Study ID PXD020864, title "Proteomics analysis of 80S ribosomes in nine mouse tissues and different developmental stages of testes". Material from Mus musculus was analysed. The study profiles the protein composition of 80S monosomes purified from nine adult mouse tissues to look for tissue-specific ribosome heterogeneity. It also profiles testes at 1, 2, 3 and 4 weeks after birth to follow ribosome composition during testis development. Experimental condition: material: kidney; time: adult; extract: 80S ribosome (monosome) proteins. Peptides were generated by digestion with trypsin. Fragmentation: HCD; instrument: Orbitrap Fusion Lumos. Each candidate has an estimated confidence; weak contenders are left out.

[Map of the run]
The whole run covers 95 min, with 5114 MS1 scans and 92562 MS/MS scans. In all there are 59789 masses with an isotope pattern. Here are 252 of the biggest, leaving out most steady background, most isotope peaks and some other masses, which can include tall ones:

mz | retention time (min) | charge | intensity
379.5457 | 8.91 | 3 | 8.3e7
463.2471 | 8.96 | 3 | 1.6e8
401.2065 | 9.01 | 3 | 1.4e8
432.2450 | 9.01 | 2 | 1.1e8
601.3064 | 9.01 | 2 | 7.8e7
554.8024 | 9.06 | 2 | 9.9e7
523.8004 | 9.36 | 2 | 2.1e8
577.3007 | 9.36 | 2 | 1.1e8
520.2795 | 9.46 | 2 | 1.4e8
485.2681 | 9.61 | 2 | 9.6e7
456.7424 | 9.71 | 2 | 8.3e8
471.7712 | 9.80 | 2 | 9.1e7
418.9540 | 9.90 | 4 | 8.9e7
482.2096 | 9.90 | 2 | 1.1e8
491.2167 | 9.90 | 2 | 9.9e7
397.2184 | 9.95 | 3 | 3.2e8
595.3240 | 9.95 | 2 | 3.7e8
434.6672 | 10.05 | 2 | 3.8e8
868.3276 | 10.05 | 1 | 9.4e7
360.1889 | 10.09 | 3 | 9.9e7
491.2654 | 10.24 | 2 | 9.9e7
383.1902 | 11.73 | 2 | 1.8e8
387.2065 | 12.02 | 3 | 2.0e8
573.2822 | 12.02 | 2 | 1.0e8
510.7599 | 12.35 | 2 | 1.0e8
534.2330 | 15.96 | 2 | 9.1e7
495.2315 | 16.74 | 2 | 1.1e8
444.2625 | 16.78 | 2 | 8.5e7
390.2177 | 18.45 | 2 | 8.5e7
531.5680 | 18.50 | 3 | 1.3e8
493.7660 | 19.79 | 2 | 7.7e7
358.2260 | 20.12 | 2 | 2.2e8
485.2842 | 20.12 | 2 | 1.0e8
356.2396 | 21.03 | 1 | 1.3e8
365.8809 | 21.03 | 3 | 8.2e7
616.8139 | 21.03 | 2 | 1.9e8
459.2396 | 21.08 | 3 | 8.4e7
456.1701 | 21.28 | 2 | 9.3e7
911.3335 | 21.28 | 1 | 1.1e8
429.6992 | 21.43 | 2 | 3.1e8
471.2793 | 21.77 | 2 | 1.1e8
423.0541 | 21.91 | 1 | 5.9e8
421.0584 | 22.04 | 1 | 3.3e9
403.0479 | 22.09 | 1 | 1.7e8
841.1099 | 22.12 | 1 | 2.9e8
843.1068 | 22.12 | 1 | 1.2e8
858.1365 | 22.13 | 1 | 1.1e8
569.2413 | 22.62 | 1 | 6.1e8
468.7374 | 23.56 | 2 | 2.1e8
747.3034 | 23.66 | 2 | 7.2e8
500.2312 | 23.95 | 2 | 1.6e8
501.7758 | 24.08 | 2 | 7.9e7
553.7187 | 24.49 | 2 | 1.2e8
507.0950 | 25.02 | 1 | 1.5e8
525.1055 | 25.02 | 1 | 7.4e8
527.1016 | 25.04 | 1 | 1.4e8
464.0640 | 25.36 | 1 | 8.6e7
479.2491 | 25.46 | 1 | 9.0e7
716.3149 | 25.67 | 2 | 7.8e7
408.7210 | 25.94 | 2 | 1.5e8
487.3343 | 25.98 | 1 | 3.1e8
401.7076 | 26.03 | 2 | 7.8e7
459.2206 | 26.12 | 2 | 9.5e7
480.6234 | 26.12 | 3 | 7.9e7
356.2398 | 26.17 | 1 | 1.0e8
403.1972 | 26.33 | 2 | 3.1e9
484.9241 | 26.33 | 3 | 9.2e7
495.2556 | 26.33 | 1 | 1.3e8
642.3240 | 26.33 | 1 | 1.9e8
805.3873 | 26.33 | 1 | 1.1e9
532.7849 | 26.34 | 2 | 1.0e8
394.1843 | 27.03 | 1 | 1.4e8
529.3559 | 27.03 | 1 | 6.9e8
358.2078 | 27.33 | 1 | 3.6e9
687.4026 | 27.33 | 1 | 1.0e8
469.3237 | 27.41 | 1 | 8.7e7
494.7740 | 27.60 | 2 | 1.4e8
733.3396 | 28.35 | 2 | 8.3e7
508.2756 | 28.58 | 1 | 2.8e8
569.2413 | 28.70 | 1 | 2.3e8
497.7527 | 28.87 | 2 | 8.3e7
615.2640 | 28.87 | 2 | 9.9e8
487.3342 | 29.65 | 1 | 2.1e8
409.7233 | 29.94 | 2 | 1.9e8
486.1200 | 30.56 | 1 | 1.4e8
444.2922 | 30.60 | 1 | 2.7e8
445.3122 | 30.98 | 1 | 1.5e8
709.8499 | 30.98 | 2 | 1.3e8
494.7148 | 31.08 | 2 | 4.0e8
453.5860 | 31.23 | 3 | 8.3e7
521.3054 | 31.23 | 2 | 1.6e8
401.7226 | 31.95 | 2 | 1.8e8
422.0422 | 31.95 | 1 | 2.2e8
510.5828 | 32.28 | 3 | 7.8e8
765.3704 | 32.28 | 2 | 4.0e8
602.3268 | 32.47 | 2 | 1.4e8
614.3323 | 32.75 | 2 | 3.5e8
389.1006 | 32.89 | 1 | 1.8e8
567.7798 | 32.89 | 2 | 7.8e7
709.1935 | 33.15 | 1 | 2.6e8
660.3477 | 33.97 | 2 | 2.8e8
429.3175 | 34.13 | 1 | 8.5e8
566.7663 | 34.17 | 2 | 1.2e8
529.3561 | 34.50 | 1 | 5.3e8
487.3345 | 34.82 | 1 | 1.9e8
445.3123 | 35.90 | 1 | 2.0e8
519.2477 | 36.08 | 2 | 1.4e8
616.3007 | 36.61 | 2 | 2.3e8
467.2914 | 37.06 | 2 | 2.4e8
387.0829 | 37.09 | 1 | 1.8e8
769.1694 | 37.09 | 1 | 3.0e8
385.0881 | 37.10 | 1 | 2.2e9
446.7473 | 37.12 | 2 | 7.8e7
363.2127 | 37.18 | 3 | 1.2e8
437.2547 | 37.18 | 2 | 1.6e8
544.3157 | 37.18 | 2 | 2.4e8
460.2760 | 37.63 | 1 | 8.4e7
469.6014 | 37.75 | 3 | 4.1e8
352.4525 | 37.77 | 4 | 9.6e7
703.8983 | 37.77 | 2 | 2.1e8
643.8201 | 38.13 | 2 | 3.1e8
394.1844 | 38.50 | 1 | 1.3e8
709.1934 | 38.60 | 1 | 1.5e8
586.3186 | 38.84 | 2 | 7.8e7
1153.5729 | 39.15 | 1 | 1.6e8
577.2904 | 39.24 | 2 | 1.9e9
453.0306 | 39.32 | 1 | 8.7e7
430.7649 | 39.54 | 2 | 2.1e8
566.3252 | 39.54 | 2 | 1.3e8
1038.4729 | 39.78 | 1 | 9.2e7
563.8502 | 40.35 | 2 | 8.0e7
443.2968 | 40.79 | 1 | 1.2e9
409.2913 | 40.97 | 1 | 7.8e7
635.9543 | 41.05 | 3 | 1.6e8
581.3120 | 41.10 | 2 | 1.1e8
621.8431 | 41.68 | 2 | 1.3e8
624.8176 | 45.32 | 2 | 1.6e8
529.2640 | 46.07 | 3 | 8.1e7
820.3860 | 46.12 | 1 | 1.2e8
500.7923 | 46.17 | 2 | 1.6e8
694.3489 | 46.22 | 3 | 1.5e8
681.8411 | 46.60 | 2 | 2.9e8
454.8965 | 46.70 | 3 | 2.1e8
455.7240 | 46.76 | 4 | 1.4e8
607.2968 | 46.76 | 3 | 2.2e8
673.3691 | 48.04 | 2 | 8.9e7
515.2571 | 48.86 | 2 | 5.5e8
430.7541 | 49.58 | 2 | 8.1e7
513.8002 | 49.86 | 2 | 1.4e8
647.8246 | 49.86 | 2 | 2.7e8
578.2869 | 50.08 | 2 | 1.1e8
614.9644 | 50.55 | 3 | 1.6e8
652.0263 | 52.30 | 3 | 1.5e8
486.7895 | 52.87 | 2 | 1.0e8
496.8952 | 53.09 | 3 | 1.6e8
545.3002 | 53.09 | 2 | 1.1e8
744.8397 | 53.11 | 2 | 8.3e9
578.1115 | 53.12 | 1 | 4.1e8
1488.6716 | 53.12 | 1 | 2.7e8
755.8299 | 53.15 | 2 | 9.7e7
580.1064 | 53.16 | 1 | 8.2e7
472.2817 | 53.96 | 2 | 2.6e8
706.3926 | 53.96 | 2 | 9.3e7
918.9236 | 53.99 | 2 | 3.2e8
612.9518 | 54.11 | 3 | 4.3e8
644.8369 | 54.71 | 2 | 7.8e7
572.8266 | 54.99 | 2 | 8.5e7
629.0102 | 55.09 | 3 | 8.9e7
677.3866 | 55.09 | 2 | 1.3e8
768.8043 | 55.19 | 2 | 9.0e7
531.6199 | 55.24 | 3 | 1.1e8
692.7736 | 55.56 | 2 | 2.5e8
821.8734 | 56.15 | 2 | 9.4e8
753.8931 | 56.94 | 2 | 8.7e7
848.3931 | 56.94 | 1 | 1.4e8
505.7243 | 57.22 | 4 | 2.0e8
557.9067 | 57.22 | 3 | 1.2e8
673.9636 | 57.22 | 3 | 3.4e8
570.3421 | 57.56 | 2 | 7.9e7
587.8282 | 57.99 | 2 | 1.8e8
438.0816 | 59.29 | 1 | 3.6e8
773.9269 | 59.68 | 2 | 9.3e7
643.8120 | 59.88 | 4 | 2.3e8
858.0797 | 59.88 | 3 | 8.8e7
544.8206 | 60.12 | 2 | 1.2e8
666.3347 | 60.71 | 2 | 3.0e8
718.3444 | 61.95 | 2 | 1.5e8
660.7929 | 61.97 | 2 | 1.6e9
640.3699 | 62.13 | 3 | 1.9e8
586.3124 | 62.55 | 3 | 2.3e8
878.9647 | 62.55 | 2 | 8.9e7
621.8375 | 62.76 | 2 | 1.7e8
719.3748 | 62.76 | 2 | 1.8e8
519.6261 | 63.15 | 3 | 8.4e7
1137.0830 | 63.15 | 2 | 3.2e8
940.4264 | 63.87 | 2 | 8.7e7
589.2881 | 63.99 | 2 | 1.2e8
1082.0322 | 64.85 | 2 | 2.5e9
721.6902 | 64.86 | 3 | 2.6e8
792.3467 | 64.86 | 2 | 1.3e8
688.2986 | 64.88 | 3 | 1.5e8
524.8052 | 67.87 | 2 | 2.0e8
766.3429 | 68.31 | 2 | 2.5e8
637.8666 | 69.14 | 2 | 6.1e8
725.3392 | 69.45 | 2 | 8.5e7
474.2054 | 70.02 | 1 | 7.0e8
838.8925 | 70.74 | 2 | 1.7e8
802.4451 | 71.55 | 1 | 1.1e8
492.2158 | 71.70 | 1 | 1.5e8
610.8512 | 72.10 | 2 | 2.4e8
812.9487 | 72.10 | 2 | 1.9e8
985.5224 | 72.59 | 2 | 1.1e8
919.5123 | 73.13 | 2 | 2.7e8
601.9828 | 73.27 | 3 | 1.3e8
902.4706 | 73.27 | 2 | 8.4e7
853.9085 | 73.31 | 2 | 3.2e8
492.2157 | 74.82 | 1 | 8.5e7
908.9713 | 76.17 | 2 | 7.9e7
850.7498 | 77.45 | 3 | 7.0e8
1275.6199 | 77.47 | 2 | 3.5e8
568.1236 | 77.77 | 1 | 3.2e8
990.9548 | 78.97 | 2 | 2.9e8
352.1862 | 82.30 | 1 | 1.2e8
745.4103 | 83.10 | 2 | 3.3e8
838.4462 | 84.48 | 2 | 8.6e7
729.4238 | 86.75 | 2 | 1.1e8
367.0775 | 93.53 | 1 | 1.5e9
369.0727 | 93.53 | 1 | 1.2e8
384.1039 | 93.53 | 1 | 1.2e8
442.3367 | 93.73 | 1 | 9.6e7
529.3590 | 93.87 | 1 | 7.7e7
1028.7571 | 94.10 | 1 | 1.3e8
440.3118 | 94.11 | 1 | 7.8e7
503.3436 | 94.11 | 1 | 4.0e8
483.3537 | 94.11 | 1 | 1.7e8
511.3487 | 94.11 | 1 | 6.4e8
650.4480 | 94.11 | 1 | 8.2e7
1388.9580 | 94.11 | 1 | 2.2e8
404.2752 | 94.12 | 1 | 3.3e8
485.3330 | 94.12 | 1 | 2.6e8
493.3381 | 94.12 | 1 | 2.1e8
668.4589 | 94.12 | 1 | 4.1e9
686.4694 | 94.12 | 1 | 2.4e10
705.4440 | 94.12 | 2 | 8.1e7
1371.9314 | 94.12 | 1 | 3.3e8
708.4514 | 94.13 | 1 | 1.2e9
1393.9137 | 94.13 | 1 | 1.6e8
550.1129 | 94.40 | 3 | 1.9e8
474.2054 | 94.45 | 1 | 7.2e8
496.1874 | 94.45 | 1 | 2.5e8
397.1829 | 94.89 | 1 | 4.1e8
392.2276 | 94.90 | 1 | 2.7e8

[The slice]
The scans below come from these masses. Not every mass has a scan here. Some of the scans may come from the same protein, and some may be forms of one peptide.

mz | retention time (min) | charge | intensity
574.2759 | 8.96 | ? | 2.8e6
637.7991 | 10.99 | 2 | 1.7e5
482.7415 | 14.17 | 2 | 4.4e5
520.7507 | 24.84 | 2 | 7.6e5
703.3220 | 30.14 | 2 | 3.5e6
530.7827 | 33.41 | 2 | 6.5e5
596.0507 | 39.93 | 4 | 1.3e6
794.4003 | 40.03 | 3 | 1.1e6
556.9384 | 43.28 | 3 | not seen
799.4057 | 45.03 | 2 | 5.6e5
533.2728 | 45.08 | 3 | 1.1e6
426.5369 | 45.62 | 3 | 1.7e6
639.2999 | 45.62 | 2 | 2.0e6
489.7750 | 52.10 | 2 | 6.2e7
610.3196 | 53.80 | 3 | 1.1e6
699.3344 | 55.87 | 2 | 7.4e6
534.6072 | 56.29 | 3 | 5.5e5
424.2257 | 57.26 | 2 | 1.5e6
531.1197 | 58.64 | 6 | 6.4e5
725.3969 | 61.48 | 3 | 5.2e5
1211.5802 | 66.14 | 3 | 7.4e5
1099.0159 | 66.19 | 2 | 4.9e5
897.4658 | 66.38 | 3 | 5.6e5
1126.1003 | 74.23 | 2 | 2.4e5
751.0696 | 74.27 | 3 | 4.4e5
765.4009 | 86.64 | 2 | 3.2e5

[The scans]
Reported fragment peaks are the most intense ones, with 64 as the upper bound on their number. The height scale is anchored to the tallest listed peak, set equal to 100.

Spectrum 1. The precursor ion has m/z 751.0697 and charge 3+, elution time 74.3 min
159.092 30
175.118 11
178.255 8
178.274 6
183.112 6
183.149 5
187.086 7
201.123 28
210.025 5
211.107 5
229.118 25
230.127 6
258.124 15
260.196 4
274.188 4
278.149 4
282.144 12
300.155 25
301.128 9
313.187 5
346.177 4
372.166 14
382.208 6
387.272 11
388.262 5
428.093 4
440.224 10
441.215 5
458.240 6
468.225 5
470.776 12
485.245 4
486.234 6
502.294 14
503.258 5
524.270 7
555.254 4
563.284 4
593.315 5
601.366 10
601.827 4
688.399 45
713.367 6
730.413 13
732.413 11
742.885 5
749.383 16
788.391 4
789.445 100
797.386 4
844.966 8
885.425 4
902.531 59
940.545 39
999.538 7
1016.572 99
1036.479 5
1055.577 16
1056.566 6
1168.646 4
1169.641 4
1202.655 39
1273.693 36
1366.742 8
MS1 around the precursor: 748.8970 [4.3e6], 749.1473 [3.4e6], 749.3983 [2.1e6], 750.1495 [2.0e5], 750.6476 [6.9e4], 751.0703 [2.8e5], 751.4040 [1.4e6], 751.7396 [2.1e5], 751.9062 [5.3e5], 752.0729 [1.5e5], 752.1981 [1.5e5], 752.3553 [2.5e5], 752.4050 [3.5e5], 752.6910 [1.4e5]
Putative peptide: LAQSYPAGPPTLDPINDLQLK (99%)
From: Superkiller complex protein 2 (Skic2, Q6NZR5)
Fragment annotation: 260.196 y2; 313.187 b3; 382.208 b4-18; 388.262 y3; 470.776 y8^2; 563.284 b5; 713.367 b7-18; 730.413 y6; 732.413 y13^2; 788.391 b8; 844.966 y16^2; 940.545 y8; 1055.577 y9; 1168.646 y10; 1169.641 y10+i; 1366.742 y12
Probable second peptide in the scan: EVAWNLTSVDLVR (2+, m/z 751.40): 175.118 y1; 229.118 b2; 274.188 y2; 300.155 b3; 387.272 y3; 486.234 b4; 601.366 y5; 688.399 y6; 789.445 y7; 902.531 y8; 1016.572 y9; 1202.655 y10; 1273.693 y11

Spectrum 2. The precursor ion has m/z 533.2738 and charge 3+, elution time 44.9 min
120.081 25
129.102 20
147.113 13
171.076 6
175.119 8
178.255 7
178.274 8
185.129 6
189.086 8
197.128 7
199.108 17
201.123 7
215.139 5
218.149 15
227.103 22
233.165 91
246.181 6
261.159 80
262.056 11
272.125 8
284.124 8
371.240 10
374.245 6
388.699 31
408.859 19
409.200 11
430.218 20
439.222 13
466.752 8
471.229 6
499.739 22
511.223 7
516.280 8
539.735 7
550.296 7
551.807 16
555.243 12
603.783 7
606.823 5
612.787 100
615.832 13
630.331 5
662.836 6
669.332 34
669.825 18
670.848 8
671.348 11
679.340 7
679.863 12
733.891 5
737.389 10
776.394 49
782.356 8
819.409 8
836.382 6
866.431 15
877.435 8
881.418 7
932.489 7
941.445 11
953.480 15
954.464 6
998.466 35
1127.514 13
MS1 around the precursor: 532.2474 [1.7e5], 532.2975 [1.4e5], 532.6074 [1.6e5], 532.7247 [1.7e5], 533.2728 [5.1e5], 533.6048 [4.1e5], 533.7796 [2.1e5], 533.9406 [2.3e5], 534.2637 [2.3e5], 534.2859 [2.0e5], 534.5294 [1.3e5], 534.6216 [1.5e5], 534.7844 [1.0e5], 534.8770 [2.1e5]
Putative peptide: LFLPEGPC[+57.0215]EHTVAK (99%)
From: Superkiller complex protein 2 (Skic2, Q6NZR5)
Fragment annotation: 120.081 immonium F; 129.102 y1-18; 147.113 y1; 199.108 internal PE-28; 201.123 y2-17; 218.149 y2; 227.103 internal PE; 233.165 a2; 261.159 b2; 284.124 internal PEG; 374.245 b3; 408.859 y11^3; 471.229 y8^2; 499.739 y9^2; 603.783 y11-18^2; 612.787 y11^2; 669.332 y12^2; 941.445 y8; 998.466 y9; 1127.514 y10

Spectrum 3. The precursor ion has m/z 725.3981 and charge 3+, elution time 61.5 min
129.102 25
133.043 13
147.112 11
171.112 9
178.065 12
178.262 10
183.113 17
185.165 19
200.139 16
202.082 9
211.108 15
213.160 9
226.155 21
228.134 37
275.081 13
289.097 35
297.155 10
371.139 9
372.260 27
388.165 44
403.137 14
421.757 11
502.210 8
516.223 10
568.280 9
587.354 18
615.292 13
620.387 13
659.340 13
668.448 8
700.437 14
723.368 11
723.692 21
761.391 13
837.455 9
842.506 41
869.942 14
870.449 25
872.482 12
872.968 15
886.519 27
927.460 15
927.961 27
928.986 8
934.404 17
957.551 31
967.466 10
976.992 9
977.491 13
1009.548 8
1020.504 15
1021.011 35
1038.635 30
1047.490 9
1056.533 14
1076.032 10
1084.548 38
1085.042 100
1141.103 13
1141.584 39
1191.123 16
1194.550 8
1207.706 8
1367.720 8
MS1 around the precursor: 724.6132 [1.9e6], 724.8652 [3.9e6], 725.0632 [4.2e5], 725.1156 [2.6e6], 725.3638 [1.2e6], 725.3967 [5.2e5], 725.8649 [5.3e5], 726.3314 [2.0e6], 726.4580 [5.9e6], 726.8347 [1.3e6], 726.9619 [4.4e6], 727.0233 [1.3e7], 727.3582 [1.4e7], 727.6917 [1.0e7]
Putative peptide: GVDFAPKDHPAPVPGLLSLSR as its M+1 isotope (40%); something unlisted (60%)
From: Superkiller complex protein 2 (Skic2, Q6NZR5), if the peptide is right
Fragment annotation: 129.102 a2; 421.757 y8^2; 568.280 b11^2; 842.506 y8; 967.466 b9; 1038.635 y10; 1047.490 b10-17

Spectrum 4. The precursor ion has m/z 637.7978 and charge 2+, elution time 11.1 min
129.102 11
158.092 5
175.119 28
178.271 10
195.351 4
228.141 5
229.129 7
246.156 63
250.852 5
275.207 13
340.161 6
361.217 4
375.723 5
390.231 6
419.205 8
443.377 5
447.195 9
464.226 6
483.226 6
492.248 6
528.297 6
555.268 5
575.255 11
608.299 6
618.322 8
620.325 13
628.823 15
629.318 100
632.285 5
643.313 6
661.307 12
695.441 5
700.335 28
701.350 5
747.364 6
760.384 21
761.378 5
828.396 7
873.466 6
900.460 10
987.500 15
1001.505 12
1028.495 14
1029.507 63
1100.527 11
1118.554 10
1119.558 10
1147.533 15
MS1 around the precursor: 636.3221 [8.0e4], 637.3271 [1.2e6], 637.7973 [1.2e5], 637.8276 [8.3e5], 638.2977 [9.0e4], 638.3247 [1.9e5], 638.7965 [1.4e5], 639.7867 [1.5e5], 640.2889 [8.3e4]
Putative peptide: [-17.0265]-QPTHQGGPAQDR (80%); something unlisted (20%)
From: Superkiller complex protein 2 (Skic2, Q6NZR5), if the peptide is right
Fragment annotation: 158.092 y1-17; 175.119 y1; 419.205 a4; 447.195 b4; 483.226 y9^2; 575.255 b5; 632.285 b6; 643.313 y6; 700.335 y7; 828.396 y8

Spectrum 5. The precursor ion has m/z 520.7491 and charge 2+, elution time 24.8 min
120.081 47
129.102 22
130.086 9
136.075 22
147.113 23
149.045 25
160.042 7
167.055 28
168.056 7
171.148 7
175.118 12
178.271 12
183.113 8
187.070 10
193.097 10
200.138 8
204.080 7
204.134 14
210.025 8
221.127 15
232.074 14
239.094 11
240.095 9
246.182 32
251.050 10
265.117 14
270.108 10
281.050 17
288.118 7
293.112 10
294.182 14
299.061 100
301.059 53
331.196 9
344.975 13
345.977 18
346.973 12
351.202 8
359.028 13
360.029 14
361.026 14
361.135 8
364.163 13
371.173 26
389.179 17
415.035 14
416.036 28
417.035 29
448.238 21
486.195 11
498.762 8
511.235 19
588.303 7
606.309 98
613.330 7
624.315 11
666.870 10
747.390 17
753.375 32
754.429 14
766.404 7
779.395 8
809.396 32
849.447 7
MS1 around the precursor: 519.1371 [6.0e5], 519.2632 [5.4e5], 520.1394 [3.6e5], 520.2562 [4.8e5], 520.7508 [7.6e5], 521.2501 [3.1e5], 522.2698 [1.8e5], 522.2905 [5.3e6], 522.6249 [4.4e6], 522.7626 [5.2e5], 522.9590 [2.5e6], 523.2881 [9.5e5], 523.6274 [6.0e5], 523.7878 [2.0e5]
Putative peptide: EGTFSASDVK (99%)
From: Mucin-1 (Muc1, Q02496)
Fragment annotation: 120.081 immonium F; 129.102 y1-18; 130.086 y1-17; 147.113 y1; 187.070 b2; 246.182 y2; 270.108 b3-18; 288.118 b3; 361.135 internal SASD; 448.238 y4; 588.303 y6-18; 606.309 y6; 753.375 y7

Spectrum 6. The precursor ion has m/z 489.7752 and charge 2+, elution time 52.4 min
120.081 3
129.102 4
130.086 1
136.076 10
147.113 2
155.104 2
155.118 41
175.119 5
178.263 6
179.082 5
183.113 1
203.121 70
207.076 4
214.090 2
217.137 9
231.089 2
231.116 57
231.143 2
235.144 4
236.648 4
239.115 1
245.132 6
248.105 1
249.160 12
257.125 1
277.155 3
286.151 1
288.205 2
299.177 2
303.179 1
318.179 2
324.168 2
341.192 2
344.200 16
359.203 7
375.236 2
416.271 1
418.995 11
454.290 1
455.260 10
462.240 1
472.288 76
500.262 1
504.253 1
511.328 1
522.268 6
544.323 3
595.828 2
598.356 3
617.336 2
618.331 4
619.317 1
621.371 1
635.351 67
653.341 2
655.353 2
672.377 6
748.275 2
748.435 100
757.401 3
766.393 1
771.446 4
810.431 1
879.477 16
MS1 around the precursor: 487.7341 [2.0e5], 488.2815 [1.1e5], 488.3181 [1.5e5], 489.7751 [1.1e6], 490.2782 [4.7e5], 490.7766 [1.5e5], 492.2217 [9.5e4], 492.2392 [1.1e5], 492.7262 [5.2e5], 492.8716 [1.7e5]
Putative peptide: VMLYPSRI (99%)
From: Large ribosomal subunit protein eL33 (Rpl35a, O55142)
Fragment annotation: 136.076 immonium Y; 203.121 a2; 217.137 internal ML-28; 231.116 b2; 236.648 y4^2; 245.132 internal ML; 249.160 internal LY-28; 277.155 internal LY; 288.205 y2; 318.179 y5^2; 341.192 internal PSR; 344.200 b3; 375.236 y3; 455.260 y4-17; 472.288 y4; 504.253 internal YPSR; 617.336 y5-18; 618.331 y5-17; 635.351 y5; 748.435 y6; 879.477 y7

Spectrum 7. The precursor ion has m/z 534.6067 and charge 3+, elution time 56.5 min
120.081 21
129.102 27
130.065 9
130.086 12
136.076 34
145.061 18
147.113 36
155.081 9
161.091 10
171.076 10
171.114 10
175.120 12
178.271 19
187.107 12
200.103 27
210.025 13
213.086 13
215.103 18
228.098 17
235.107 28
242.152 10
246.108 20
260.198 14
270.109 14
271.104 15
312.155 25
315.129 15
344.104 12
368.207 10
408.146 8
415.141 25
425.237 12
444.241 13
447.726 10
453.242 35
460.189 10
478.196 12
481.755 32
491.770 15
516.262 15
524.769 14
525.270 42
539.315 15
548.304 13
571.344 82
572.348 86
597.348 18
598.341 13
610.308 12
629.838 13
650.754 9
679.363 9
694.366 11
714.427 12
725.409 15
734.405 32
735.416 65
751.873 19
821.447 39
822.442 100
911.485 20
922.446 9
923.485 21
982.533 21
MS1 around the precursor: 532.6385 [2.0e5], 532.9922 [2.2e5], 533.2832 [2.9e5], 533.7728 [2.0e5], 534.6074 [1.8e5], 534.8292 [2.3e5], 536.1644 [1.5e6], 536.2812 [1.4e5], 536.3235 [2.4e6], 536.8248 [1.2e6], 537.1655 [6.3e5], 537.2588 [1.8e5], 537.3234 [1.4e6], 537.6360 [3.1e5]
Putative peptide: VDEYLAWQHTALR (99%)
From: glutathione transferase (Gm20441, G3UYJ7)
Fragment annotation: 136.076 immonium Y; 175.120 y1; 187.107 a2; 215.103 b2; 447.726 y7-17^2; 491.770 y8^2; 548.304 y9^2; 597.348 y5; 629.838 y10^2; 694.366 y11^2; 725.409 y6; 751.873 y12^2; 911.485 y7; 982.533 y8

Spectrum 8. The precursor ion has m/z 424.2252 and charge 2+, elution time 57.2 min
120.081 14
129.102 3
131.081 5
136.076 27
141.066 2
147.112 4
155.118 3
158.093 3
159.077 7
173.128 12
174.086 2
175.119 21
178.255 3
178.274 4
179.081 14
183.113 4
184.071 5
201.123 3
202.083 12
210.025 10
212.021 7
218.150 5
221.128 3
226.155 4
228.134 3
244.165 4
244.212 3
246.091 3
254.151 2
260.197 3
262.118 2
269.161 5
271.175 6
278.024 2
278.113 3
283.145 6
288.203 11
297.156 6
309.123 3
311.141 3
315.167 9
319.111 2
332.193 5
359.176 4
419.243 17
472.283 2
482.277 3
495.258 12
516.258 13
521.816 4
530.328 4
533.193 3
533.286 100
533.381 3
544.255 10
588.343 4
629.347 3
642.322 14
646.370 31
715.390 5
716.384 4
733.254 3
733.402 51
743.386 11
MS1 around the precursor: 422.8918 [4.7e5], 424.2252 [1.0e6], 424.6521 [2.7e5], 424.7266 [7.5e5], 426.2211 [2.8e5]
Putative peptide: NSIMNIR (95%)
From: Multimerin-1 (Mmrn1, B2RPV6)
Fragment annotation: 158.093 y1-17; 173.128 internal SI-28; 174.086 a2; 175.119 y1; 183.113 internal SI-18; 184.071 b2-18; 201.123 internal SI; 202.083 b2; 228.134 internal NI; 246.091 internal MN; 271.175 y2-17; 288.203 y2; 297.156 b3-18; 315.167 b3; 359.176 internal IMN; 516.258 y4-17; 533.286 y4; 629.347 y5-17; 646.370 y5; 715.390 y6-18; 716.384 y6-17; 733.402 y6

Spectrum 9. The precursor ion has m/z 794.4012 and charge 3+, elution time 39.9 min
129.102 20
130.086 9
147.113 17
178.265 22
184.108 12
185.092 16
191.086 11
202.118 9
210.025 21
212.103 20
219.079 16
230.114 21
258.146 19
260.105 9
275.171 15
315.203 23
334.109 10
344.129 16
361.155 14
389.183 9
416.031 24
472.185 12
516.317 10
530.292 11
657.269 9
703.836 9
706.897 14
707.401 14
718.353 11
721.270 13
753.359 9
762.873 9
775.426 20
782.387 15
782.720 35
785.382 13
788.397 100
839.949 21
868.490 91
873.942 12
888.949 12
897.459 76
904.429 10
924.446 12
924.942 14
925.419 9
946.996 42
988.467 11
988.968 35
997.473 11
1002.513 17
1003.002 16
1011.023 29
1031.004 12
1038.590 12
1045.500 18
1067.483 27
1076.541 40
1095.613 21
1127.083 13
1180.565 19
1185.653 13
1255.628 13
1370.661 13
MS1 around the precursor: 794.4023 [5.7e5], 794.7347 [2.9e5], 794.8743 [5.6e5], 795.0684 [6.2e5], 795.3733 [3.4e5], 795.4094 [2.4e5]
Putative peptide: QTMQVDEHARPQTTLEQLQK (99%)
From: 3-ketoacyl-CoA thiolase, mitochondrial (Acaa2, Q8BWT1)
Fragment annotation: 129.102 y1-18; 130.086 y1-17; 147.113 y1; 202.118 a2; 212.103 b2-18; 230.114 b2; 258.146 y2-17; 260.105 internal MQ; 275.171 y2; 344.129 b3-17; 361.155 b3; 472.185 b4-17; 516.317 y4; 706.897 y12^2; 707.401 y12^2+i; 775.426 y13^2; 788.397 prec-18^3; 839.949 y14^2; 888.949 y15-17^2; 897.459 y15^2; 924.446 b16-18^2; 924.942 b16-18^2+i; 946.996 y16^2; 988.467 b17-18^2; 988.968 b17-17^2; 997.473 b17^2; 1002.513 y17-17^2; 1011.023 y17^2; 1045.500 b18-17^2; 1076.541 y18^2; 1185.653 y10
Probable second peptide in the scan: M[+15.9949]ADC[+57.0215]GGLPQISQPAK (2+, m/z 794.88): 219.079 b2; 315.203 y3; 334.109 b3; 530.292 y5; 721.270 b7; 868.490 y8; 1038.590 y10; 1095.613 y11

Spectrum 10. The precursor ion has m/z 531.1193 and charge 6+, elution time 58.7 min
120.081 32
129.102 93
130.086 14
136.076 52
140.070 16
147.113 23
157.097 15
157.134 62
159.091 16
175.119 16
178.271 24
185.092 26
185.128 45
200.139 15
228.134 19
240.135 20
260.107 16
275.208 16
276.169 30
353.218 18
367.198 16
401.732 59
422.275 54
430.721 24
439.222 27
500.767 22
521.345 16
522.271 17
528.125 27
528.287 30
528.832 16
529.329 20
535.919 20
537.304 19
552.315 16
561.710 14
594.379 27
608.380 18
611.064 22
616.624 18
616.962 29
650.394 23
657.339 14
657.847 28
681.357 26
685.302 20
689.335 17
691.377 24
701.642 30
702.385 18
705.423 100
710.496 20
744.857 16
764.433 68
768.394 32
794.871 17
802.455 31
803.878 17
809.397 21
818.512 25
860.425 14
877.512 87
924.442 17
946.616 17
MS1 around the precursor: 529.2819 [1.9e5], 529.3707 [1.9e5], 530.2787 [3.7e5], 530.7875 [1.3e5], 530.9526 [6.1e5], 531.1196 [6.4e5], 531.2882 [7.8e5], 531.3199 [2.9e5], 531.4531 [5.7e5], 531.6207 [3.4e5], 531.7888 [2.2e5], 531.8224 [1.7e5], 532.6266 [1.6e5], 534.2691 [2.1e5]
Putative peptide: QTMQVDEHARPQTTLEQLQKLPSVFKK as its M+1 isotope (85%); something unlisted (15%)
From: 3-ketoacyl-CoA thiolase, mitochondrial (Acaa2, Q8BWT1)
Fragment annotation: 120.081 immonium F; 129.102 y1-18; 130.086 y1-17; 147.113 y1; 275.208 y2; 353.218 y6^2; 422.275 y3; 521.345 y4; 528.832 y9-18^2; 529.329 y9-17^2; 594.379 y10^2; 608.380 y5; 685.302 b6-18; 705.423 y6; 818.512 y7; 924.442 b16-18^2; 946.616 y8

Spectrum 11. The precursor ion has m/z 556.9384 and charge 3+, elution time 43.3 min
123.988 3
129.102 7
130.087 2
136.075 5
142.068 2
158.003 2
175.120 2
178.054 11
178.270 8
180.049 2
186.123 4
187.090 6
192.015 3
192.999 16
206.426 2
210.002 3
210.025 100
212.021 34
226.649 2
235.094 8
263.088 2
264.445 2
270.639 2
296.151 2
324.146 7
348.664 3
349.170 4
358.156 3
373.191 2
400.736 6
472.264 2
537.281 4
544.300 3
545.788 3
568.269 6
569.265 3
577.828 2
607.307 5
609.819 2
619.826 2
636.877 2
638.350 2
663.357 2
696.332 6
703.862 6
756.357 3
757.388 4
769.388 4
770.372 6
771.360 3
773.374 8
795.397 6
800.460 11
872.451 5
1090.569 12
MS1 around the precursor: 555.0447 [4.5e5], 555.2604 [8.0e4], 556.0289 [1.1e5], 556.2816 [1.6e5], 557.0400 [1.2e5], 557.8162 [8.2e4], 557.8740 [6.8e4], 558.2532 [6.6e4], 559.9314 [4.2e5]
Putative peptide: MMMGKPSQLQSQFR (90%)
From: Superkiller complex protein 2 (Skic2, Q6NZR5)
Fragment annotation: 175.120 y1; 235.094 a2; 263.088 b2; 537.281 y4; 545.788 y9^2; 638.350 y11^2; 703.862 y12^2; 769.388 y13^2; 1090.569 y9
Probable second peptide in the scan: HWPFQVVNDGDKPK (3+, m/z 556.28): 324.146 b2; 568.269 b4; 696.332 b5; 795.397 b6; 872.451 y8

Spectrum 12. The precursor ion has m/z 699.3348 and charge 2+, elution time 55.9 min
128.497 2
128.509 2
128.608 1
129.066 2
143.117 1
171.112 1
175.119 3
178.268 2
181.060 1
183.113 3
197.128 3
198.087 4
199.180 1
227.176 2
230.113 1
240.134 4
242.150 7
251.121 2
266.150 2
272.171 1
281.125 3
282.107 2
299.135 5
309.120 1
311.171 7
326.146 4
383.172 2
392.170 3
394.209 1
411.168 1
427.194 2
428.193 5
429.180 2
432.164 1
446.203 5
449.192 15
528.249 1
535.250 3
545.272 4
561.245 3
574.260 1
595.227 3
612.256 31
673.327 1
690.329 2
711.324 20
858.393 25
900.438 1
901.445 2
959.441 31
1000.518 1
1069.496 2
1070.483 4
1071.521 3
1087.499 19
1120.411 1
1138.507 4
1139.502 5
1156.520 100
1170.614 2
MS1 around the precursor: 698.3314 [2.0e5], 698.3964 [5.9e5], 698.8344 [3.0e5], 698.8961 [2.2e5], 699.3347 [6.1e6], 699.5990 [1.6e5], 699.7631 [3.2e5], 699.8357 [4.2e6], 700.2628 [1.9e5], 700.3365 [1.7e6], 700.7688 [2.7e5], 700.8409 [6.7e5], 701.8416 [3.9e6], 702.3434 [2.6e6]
Putative peptide: unknown

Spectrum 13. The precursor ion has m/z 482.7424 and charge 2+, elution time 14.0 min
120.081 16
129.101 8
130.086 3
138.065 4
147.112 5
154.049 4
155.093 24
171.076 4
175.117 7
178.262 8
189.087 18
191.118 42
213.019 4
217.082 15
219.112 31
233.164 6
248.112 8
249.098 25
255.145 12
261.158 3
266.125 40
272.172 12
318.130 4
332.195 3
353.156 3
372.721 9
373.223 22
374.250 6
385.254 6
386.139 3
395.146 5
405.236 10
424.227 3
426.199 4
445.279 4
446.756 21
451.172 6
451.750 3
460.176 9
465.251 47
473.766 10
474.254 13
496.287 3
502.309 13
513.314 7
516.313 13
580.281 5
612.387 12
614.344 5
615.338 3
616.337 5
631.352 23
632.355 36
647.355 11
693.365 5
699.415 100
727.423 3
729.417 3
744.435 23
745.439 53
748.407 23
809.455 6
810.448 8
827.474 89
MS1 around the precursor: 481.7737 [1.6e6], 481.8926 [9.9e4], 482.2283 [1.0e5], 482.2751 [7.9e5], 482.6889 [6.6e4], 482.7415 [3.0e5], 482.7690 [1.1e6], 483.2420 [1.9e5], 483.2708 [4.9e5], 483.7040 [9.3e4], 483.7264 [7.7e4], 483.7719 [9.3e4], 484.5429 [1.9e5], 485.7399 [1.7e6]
Putative peptide: no confident match
A peptide near this m/z would explain some peaks: HQSVQLPR (2+, m/z 482.77): 175.117 y1; 266.125 b2; 272.172 y2; 353.156 b3; 385.254 y3; 513.314 y4; 580.281 b5; 612.387 y5; 693.365 b6; 699.415 y6; 827.474 y7

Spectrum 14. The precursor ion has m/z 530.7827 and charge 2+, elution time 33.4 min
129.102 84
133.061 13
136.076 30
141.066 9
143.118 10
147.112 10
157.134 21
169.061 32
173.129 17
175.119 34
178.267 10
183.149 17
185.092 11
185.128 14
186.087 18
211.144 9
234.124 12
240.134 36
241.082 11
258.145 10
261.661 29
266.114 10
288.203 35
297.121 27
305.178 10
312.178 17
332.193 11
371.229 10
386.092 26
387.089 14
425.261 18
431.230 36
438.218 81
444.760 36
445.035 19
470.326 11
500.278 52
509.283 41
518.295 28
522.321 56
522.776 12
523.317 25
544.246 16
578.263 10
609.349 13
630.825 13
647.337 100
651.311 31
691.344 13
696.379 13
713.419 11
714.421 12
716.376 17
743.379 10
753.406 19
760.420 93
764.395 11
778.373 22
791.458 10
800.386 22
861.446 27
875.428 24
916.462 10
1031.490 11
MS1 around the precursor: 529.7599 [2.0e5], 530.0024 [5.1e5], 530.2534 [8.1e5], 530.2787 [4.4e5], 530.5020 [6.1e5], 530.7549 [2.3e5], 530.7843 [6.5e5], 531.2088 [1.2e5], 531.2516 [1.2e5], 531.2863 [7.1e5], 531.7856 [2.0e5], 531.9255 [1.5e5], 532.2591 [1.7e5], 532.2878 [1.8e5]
Putative peptide: [+43.0058]-EKIETELR (80%); something unlisted (20%)
From: 14-3-3 protein zeta/delta (Ywhaz, P63101), if the peptide is right
Fragment annotation: 175.119 y1; 288.203 y2; 371.229 internal KIE; 444.760 y7^2; 500.278 y4-18; 518.295 y4; 647.337 y5; 760.420 y6

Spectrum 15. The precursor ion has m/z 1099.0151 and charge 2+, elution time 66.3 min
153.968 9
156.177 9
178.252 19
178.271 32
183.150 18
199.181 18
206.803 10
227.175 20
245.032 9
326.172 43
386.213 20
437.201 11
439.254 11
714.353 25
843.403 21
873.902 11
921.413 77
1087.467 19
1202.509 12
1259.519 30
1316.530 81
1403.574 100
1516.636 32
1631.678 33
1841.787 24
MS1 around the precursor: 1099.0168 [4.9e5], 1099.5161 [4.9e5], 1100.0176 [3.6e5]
Putative peptide: LLEPLDLSGGDEDEGEAAGGPR (99%)
From: Superkiller complex protein 2 (Skic2, Q6NZR5)
Fragment annotation: 199.181 a2; 227.175 b2; 326.172 internal PLD; 386.213 y4; 439.254 internal PLDL; 714.353 y8; 843.403 y9; 921.413 y19^2; 1087.467 y11; 1202.509 y12; 1259.519 y13; 1316.530 y14; 1403.574 y15; 1516.636 y16; 1631.678 y17; 1841.787 y19

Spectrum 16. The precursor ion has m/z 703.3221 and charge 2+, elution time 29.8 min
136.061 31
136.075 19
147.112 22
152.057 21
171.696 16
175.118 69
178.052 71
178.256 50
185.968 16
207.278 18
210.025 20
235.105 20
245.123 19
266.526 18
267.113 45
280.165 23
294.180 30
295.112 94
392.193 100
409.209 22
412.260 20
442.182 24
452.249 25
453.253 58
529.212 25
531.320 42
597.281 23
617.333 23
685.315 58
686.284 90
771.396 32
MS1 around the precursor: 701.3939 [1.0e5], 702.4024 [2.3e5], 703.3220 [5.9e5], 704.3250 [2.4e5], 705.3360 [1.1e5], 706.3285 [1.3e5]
Putative peptide: no reliable match

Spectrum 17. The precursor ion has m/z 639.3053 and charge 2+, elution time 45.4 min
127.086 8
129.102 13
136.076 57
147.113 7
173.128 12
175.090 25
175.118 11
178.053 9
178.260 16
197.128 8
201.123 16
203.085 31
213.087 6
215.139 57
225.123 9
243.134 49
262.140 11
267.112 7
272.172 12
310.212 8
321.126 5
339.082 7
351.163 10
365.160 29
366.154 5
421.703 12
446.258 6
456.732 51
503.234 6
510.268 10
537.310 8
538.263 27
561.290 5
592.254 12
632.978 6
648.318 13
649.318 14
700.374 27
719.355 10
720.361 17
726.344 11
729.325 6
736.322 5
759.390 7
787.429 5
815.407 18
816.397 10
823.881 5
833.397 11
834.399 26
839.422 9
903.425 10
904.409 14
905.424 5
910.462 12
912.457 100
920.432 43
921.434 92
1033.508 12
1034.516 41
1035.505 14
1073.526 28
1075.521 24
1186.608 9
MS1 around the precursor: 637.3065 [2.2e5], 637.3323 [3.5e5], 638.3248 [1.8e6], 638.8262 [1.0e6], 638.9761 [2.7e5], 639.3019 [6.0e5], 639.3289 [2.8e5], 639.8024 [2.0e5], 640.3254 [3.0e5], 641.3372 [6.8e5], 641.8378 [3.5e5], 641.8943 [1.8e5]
Putative peptide: AMYPDYFSKR (90%)
From: NADH dehydrogenase [ubiquinone] 1 beta subcomplex subunit 9 (Ndufb9, Q9CQJ8)
Fragment annotation: 136.076 immonium Y; 175.090 a2; 175.118 y1; 203.085 b2; 456.732 y7^2; 537.310 y4; 538.263 y8^2; 700.374 y5; 815.407 y6; 912.457 y7; 1075.521 y8
Probable second peptide in the scan: HEMPPHIYAITDTAYR (3+, m/z 638.98): 510.268 y4; 592.254 b5; 726.344 y6; 839.422 y7; 910.462 y8; 1073.526 y9; 1186.608 y10

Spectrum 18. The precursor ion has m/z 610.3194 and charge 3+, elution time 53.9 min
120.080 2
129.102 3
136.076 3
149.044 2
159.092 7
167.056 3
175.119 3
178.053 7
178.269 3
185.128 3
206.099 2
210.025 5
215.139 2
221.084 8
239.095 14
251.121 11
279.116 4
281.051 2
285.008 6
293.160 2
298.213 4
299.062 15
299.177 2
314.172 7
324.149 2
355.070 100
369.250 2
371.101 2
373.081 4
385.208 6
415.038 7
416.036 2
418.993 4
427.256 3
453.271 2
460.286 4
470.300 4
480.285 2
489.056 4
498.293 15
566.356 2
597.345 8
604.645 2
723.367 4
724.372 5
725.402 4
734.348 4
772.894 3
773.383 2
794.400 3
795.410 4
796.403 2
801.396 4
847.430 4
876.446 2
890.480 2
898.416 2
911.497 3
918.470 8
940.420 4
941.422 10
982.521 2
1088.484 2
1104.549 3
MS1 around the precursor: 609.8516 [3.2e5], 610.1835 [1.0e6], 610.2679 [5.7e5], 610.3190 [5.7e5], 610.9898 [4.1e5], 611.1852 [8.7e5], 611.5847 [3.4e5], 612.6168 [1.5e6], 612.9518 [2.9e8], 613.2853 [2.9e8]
Against scan 7, this peptide measures about 227.14 Da heavier. The peaks in common include scan 7's y1, y5, y6 and y8.
Putative peptide: ARVDEYLAWQHTALR (99%)
From: glutathione transferase (Gm20441, G3UYJ7)
Fragment annotation: 136.076 immonium Y; 159.092 immonium W; 175.119 y1; 299.177 y5^2; 460.286 y4; 597.345 y5; 604.645 prec-17^3; 725.402 y6; 734.348 b6; 801.396 y13^2; 847.430 b7; 918.470 b8; 982.521 y8; 1104.549 b9

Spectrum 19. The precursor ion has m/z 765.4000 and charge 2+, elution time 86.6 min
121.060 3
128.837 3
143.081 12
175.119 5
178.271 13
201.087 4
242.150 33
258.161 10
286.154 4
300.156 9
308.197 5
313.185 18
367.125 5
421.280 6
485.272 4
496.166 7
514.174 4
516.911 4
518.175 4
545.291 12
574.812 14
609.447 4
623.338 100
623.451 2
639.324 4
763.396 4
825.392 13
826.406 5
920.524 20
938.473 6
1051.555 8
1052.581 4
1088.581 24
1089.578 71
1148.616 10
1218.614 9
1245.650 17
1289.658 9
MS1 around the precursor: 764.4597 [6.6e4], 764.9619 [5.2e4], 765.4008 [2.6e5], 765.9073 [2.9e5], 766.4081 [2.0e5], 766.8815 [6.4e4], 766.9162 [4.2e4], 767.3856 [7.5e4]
Putative peptide: not identified

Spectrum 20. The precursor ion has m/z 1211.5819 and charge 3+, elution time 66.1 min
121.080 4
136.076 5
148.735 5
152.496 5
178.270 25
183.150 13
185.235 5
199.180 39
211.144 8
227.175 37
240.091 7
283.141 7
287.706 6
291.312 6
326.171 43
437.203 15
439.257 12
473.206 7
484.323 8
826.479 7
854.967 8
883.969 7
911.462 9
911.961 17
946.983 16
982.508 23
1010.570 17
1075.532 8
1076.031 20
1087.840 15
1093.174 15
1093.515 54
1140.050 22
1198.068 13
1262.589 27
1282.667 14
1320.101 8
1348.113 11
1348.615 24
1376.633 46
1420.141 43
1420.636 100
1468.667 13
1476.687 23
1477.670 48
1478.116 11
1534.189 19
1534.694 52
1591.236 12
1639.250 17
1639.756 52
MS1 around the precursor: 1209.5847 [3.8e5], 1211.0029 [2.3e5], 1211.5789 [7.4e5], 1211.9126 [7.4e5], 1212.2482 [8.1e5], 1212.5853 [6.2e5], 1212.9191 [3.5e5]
Putative peptide: LLEPLDLSGGDEDEGEAAGGPRGDNASPSPSGTPLVR (90%)
From: Superkiller complex protein 2 (Skic2, Q6NZR5)
Fragment annotation: 199.180 a2; 227.175 b2; 283.141 internal AGGP; 326.171 internal PLD; 439.257 internal PLDL; 484.323 y4; 826.479 y8; 911.462 y19^2; 911.961 y19^2+i; 946.983 y20^2; 982.508 y21^2; 1010.570 y10; 1075.532 y23^2; 1076.031 y23^2+i; 1093.174 y34^3; 1093.515 y34^3+i; 1140.050 y24^2; 1282.667 y13; 1348.113 y28^2; 1348.615 y28^2+i; 1376.633 y29^2; 1420.141 y30^2; 1420.636 y30^2+i; 1476.687 y31^2; 1534.189 y32^2; 1534.694 y32^2+i; 1639.250 y34^2; 1639.756 y34^2+i

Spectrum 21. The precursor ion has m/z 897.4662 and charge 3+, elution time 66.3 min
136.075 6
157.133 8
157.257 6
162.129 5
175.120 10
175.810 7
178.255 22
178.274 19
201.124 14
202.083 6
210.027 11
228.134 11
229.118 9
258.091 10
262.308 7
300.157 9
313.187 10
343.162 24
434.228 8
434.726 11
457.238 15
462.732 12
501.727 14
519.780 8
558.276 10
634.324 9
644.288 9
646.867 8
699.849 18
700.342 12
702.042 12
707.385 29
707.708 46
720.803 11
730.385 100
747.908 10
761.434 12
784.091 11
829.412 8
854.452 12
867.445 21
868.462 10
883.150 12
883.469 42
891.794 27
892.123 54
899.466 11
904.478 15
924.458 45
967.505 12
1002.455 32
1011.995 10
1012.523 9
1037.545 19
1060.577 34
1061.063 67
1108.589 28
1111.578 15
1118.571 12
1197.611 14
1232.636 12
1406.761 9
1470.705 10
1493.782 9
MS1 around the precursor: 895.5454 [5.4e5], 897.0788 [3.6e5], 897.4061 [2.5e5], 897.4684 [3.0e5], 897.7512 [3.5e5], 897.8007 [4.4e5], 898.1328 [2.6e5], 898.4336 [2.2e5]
Putative peptide: [+43.0058]-ALDLDPSKTNVSGGAIALGHPLGGSGSR (35%); something unlisted (65%)
From: 3-ketoacyl-CoA thiolase, mitochondrial (Acaa2, Q8BWT1), if the peptide is right
Fragment annotation: 175.120 y1; 201.124 internal LD-28; 202.083 internal SGG; 228.134 b2; 229.118 internal LD; 313.187 internal PSK; 343.162 b3; 434.228 y9^2; 462.732 y10^2; 646.867 y14^2; 699.849 b14^2; 730.385 y8; 867.445 y9; 891.794 prec-17^3; 892.123 prec-17^3+i; 904.478 y20^2; 924.458 y10; 1037.545 y11; 1060.577 y23^2; 1108.589 y12; 1197.611 b11; 1406.761 y16; 1493.782 y17

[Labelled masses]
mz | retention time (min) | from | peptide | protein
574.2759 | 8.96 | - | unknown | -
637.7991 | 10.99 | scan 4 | [-17.0265]-QPTHQGGPAQDR (uncertain) | Skic2, if the peptide is right
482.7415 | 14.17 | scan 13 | unknown | -
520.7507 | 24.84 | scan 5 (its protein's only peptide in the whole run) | EGTFSASDVK | Muc1 (rests on one peptide)
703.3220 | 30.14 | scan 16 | unknown | -
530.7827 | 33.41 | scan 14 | [+43.0058]-EKIETELR (uncertain) | Ywhaz, if the peptide is right
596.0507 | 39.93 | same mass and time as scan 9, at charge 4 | QTMQVDEHARPQTTLEQLQK | Acaa2
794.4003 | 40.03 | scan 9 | QTMQVDEHARPQTTLEQLQK | Acaa2
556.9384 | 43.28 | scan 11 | MMMGKPSQLQSQFR | Skic2
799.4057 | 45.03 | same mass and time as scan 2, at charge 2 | LFLPEGPC[+57.0215]EHTVAK | Skic2
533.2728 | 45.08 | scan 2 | LFLPEGPC[+57.0215]EHTVAK | Skic2
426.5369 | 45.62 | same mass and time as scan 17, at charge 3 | AMYPDYFSKR | Ndufb9
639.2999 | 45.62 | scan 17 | AMYPDYFSKR | Ndufb9
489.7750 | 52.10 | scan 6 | VMLYPSRI | Rpl35a
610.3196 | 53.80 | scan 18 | ARVDEYLAWQHTALR | glutathione transferase (G3UYJ7)
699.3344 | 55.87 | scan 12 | unknown | -
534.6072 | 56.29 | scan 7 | VDEYLAWQHTALR | glutathione transferase (G3UYJ7)
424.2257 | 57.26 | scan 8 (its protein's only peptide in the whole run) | NSIMNIR | Mmrn1 (rests on one peptide)
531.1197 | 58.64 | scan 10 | QTMQVDEHARPQTTLEQLQKLPSVFKK as its M+1 isotope | Acaa2
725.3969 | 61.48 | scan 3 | GVDFAPKDHPAPVPGLLSLSR as its M+1 isotope (only a guess) | Skic2, if the peptide is right
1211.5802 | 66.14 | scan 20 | LLEPLDLSGGDEDEGEAAGGPRGDNASPSPSGTPLVR | Skic2
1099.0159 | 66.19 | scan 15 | LLEPLDLSGGDEDEGEAAGGPR | Skic2
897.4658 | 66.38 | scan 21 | [+43.0058]-ALDLDPSKTNVSGGAIALGHPLGGSGSR (only a guess) | Acaa2, if the peptide is right
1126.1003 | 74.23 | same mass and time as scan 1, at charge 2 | LAQSYPAGPPTLDPINDLQLK | Skic2
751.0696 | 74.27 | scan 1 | LAQSYPAGPPTLDPINDLQLK | Skic2
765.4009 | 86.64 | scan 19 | unknown | -

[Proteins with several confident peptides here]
- Scans 1, 2, 11, 15 and 20: 5 peptides of Superkiller complex protein 2 (Skic2, Q6NZR5). These scans cover residues 214-250, 729-742, 904-917 and 969-989 of its 1244 residues. Scans 3 and 4 may belong here too.
- Scans 7 and 18: 2 peptides of glutathione transferase (Gm20441, G3UYJ7). These scans cover residues 92-106 of its 252 residues.
- Scans 9 and 10: 2 peptides of 3-ketoacyl-CoA thiolase, mitochondrial (Acaa2, Q8BWT1). These scans cover residues 215-241 of its 397 residues. Scan 21 may belong here too.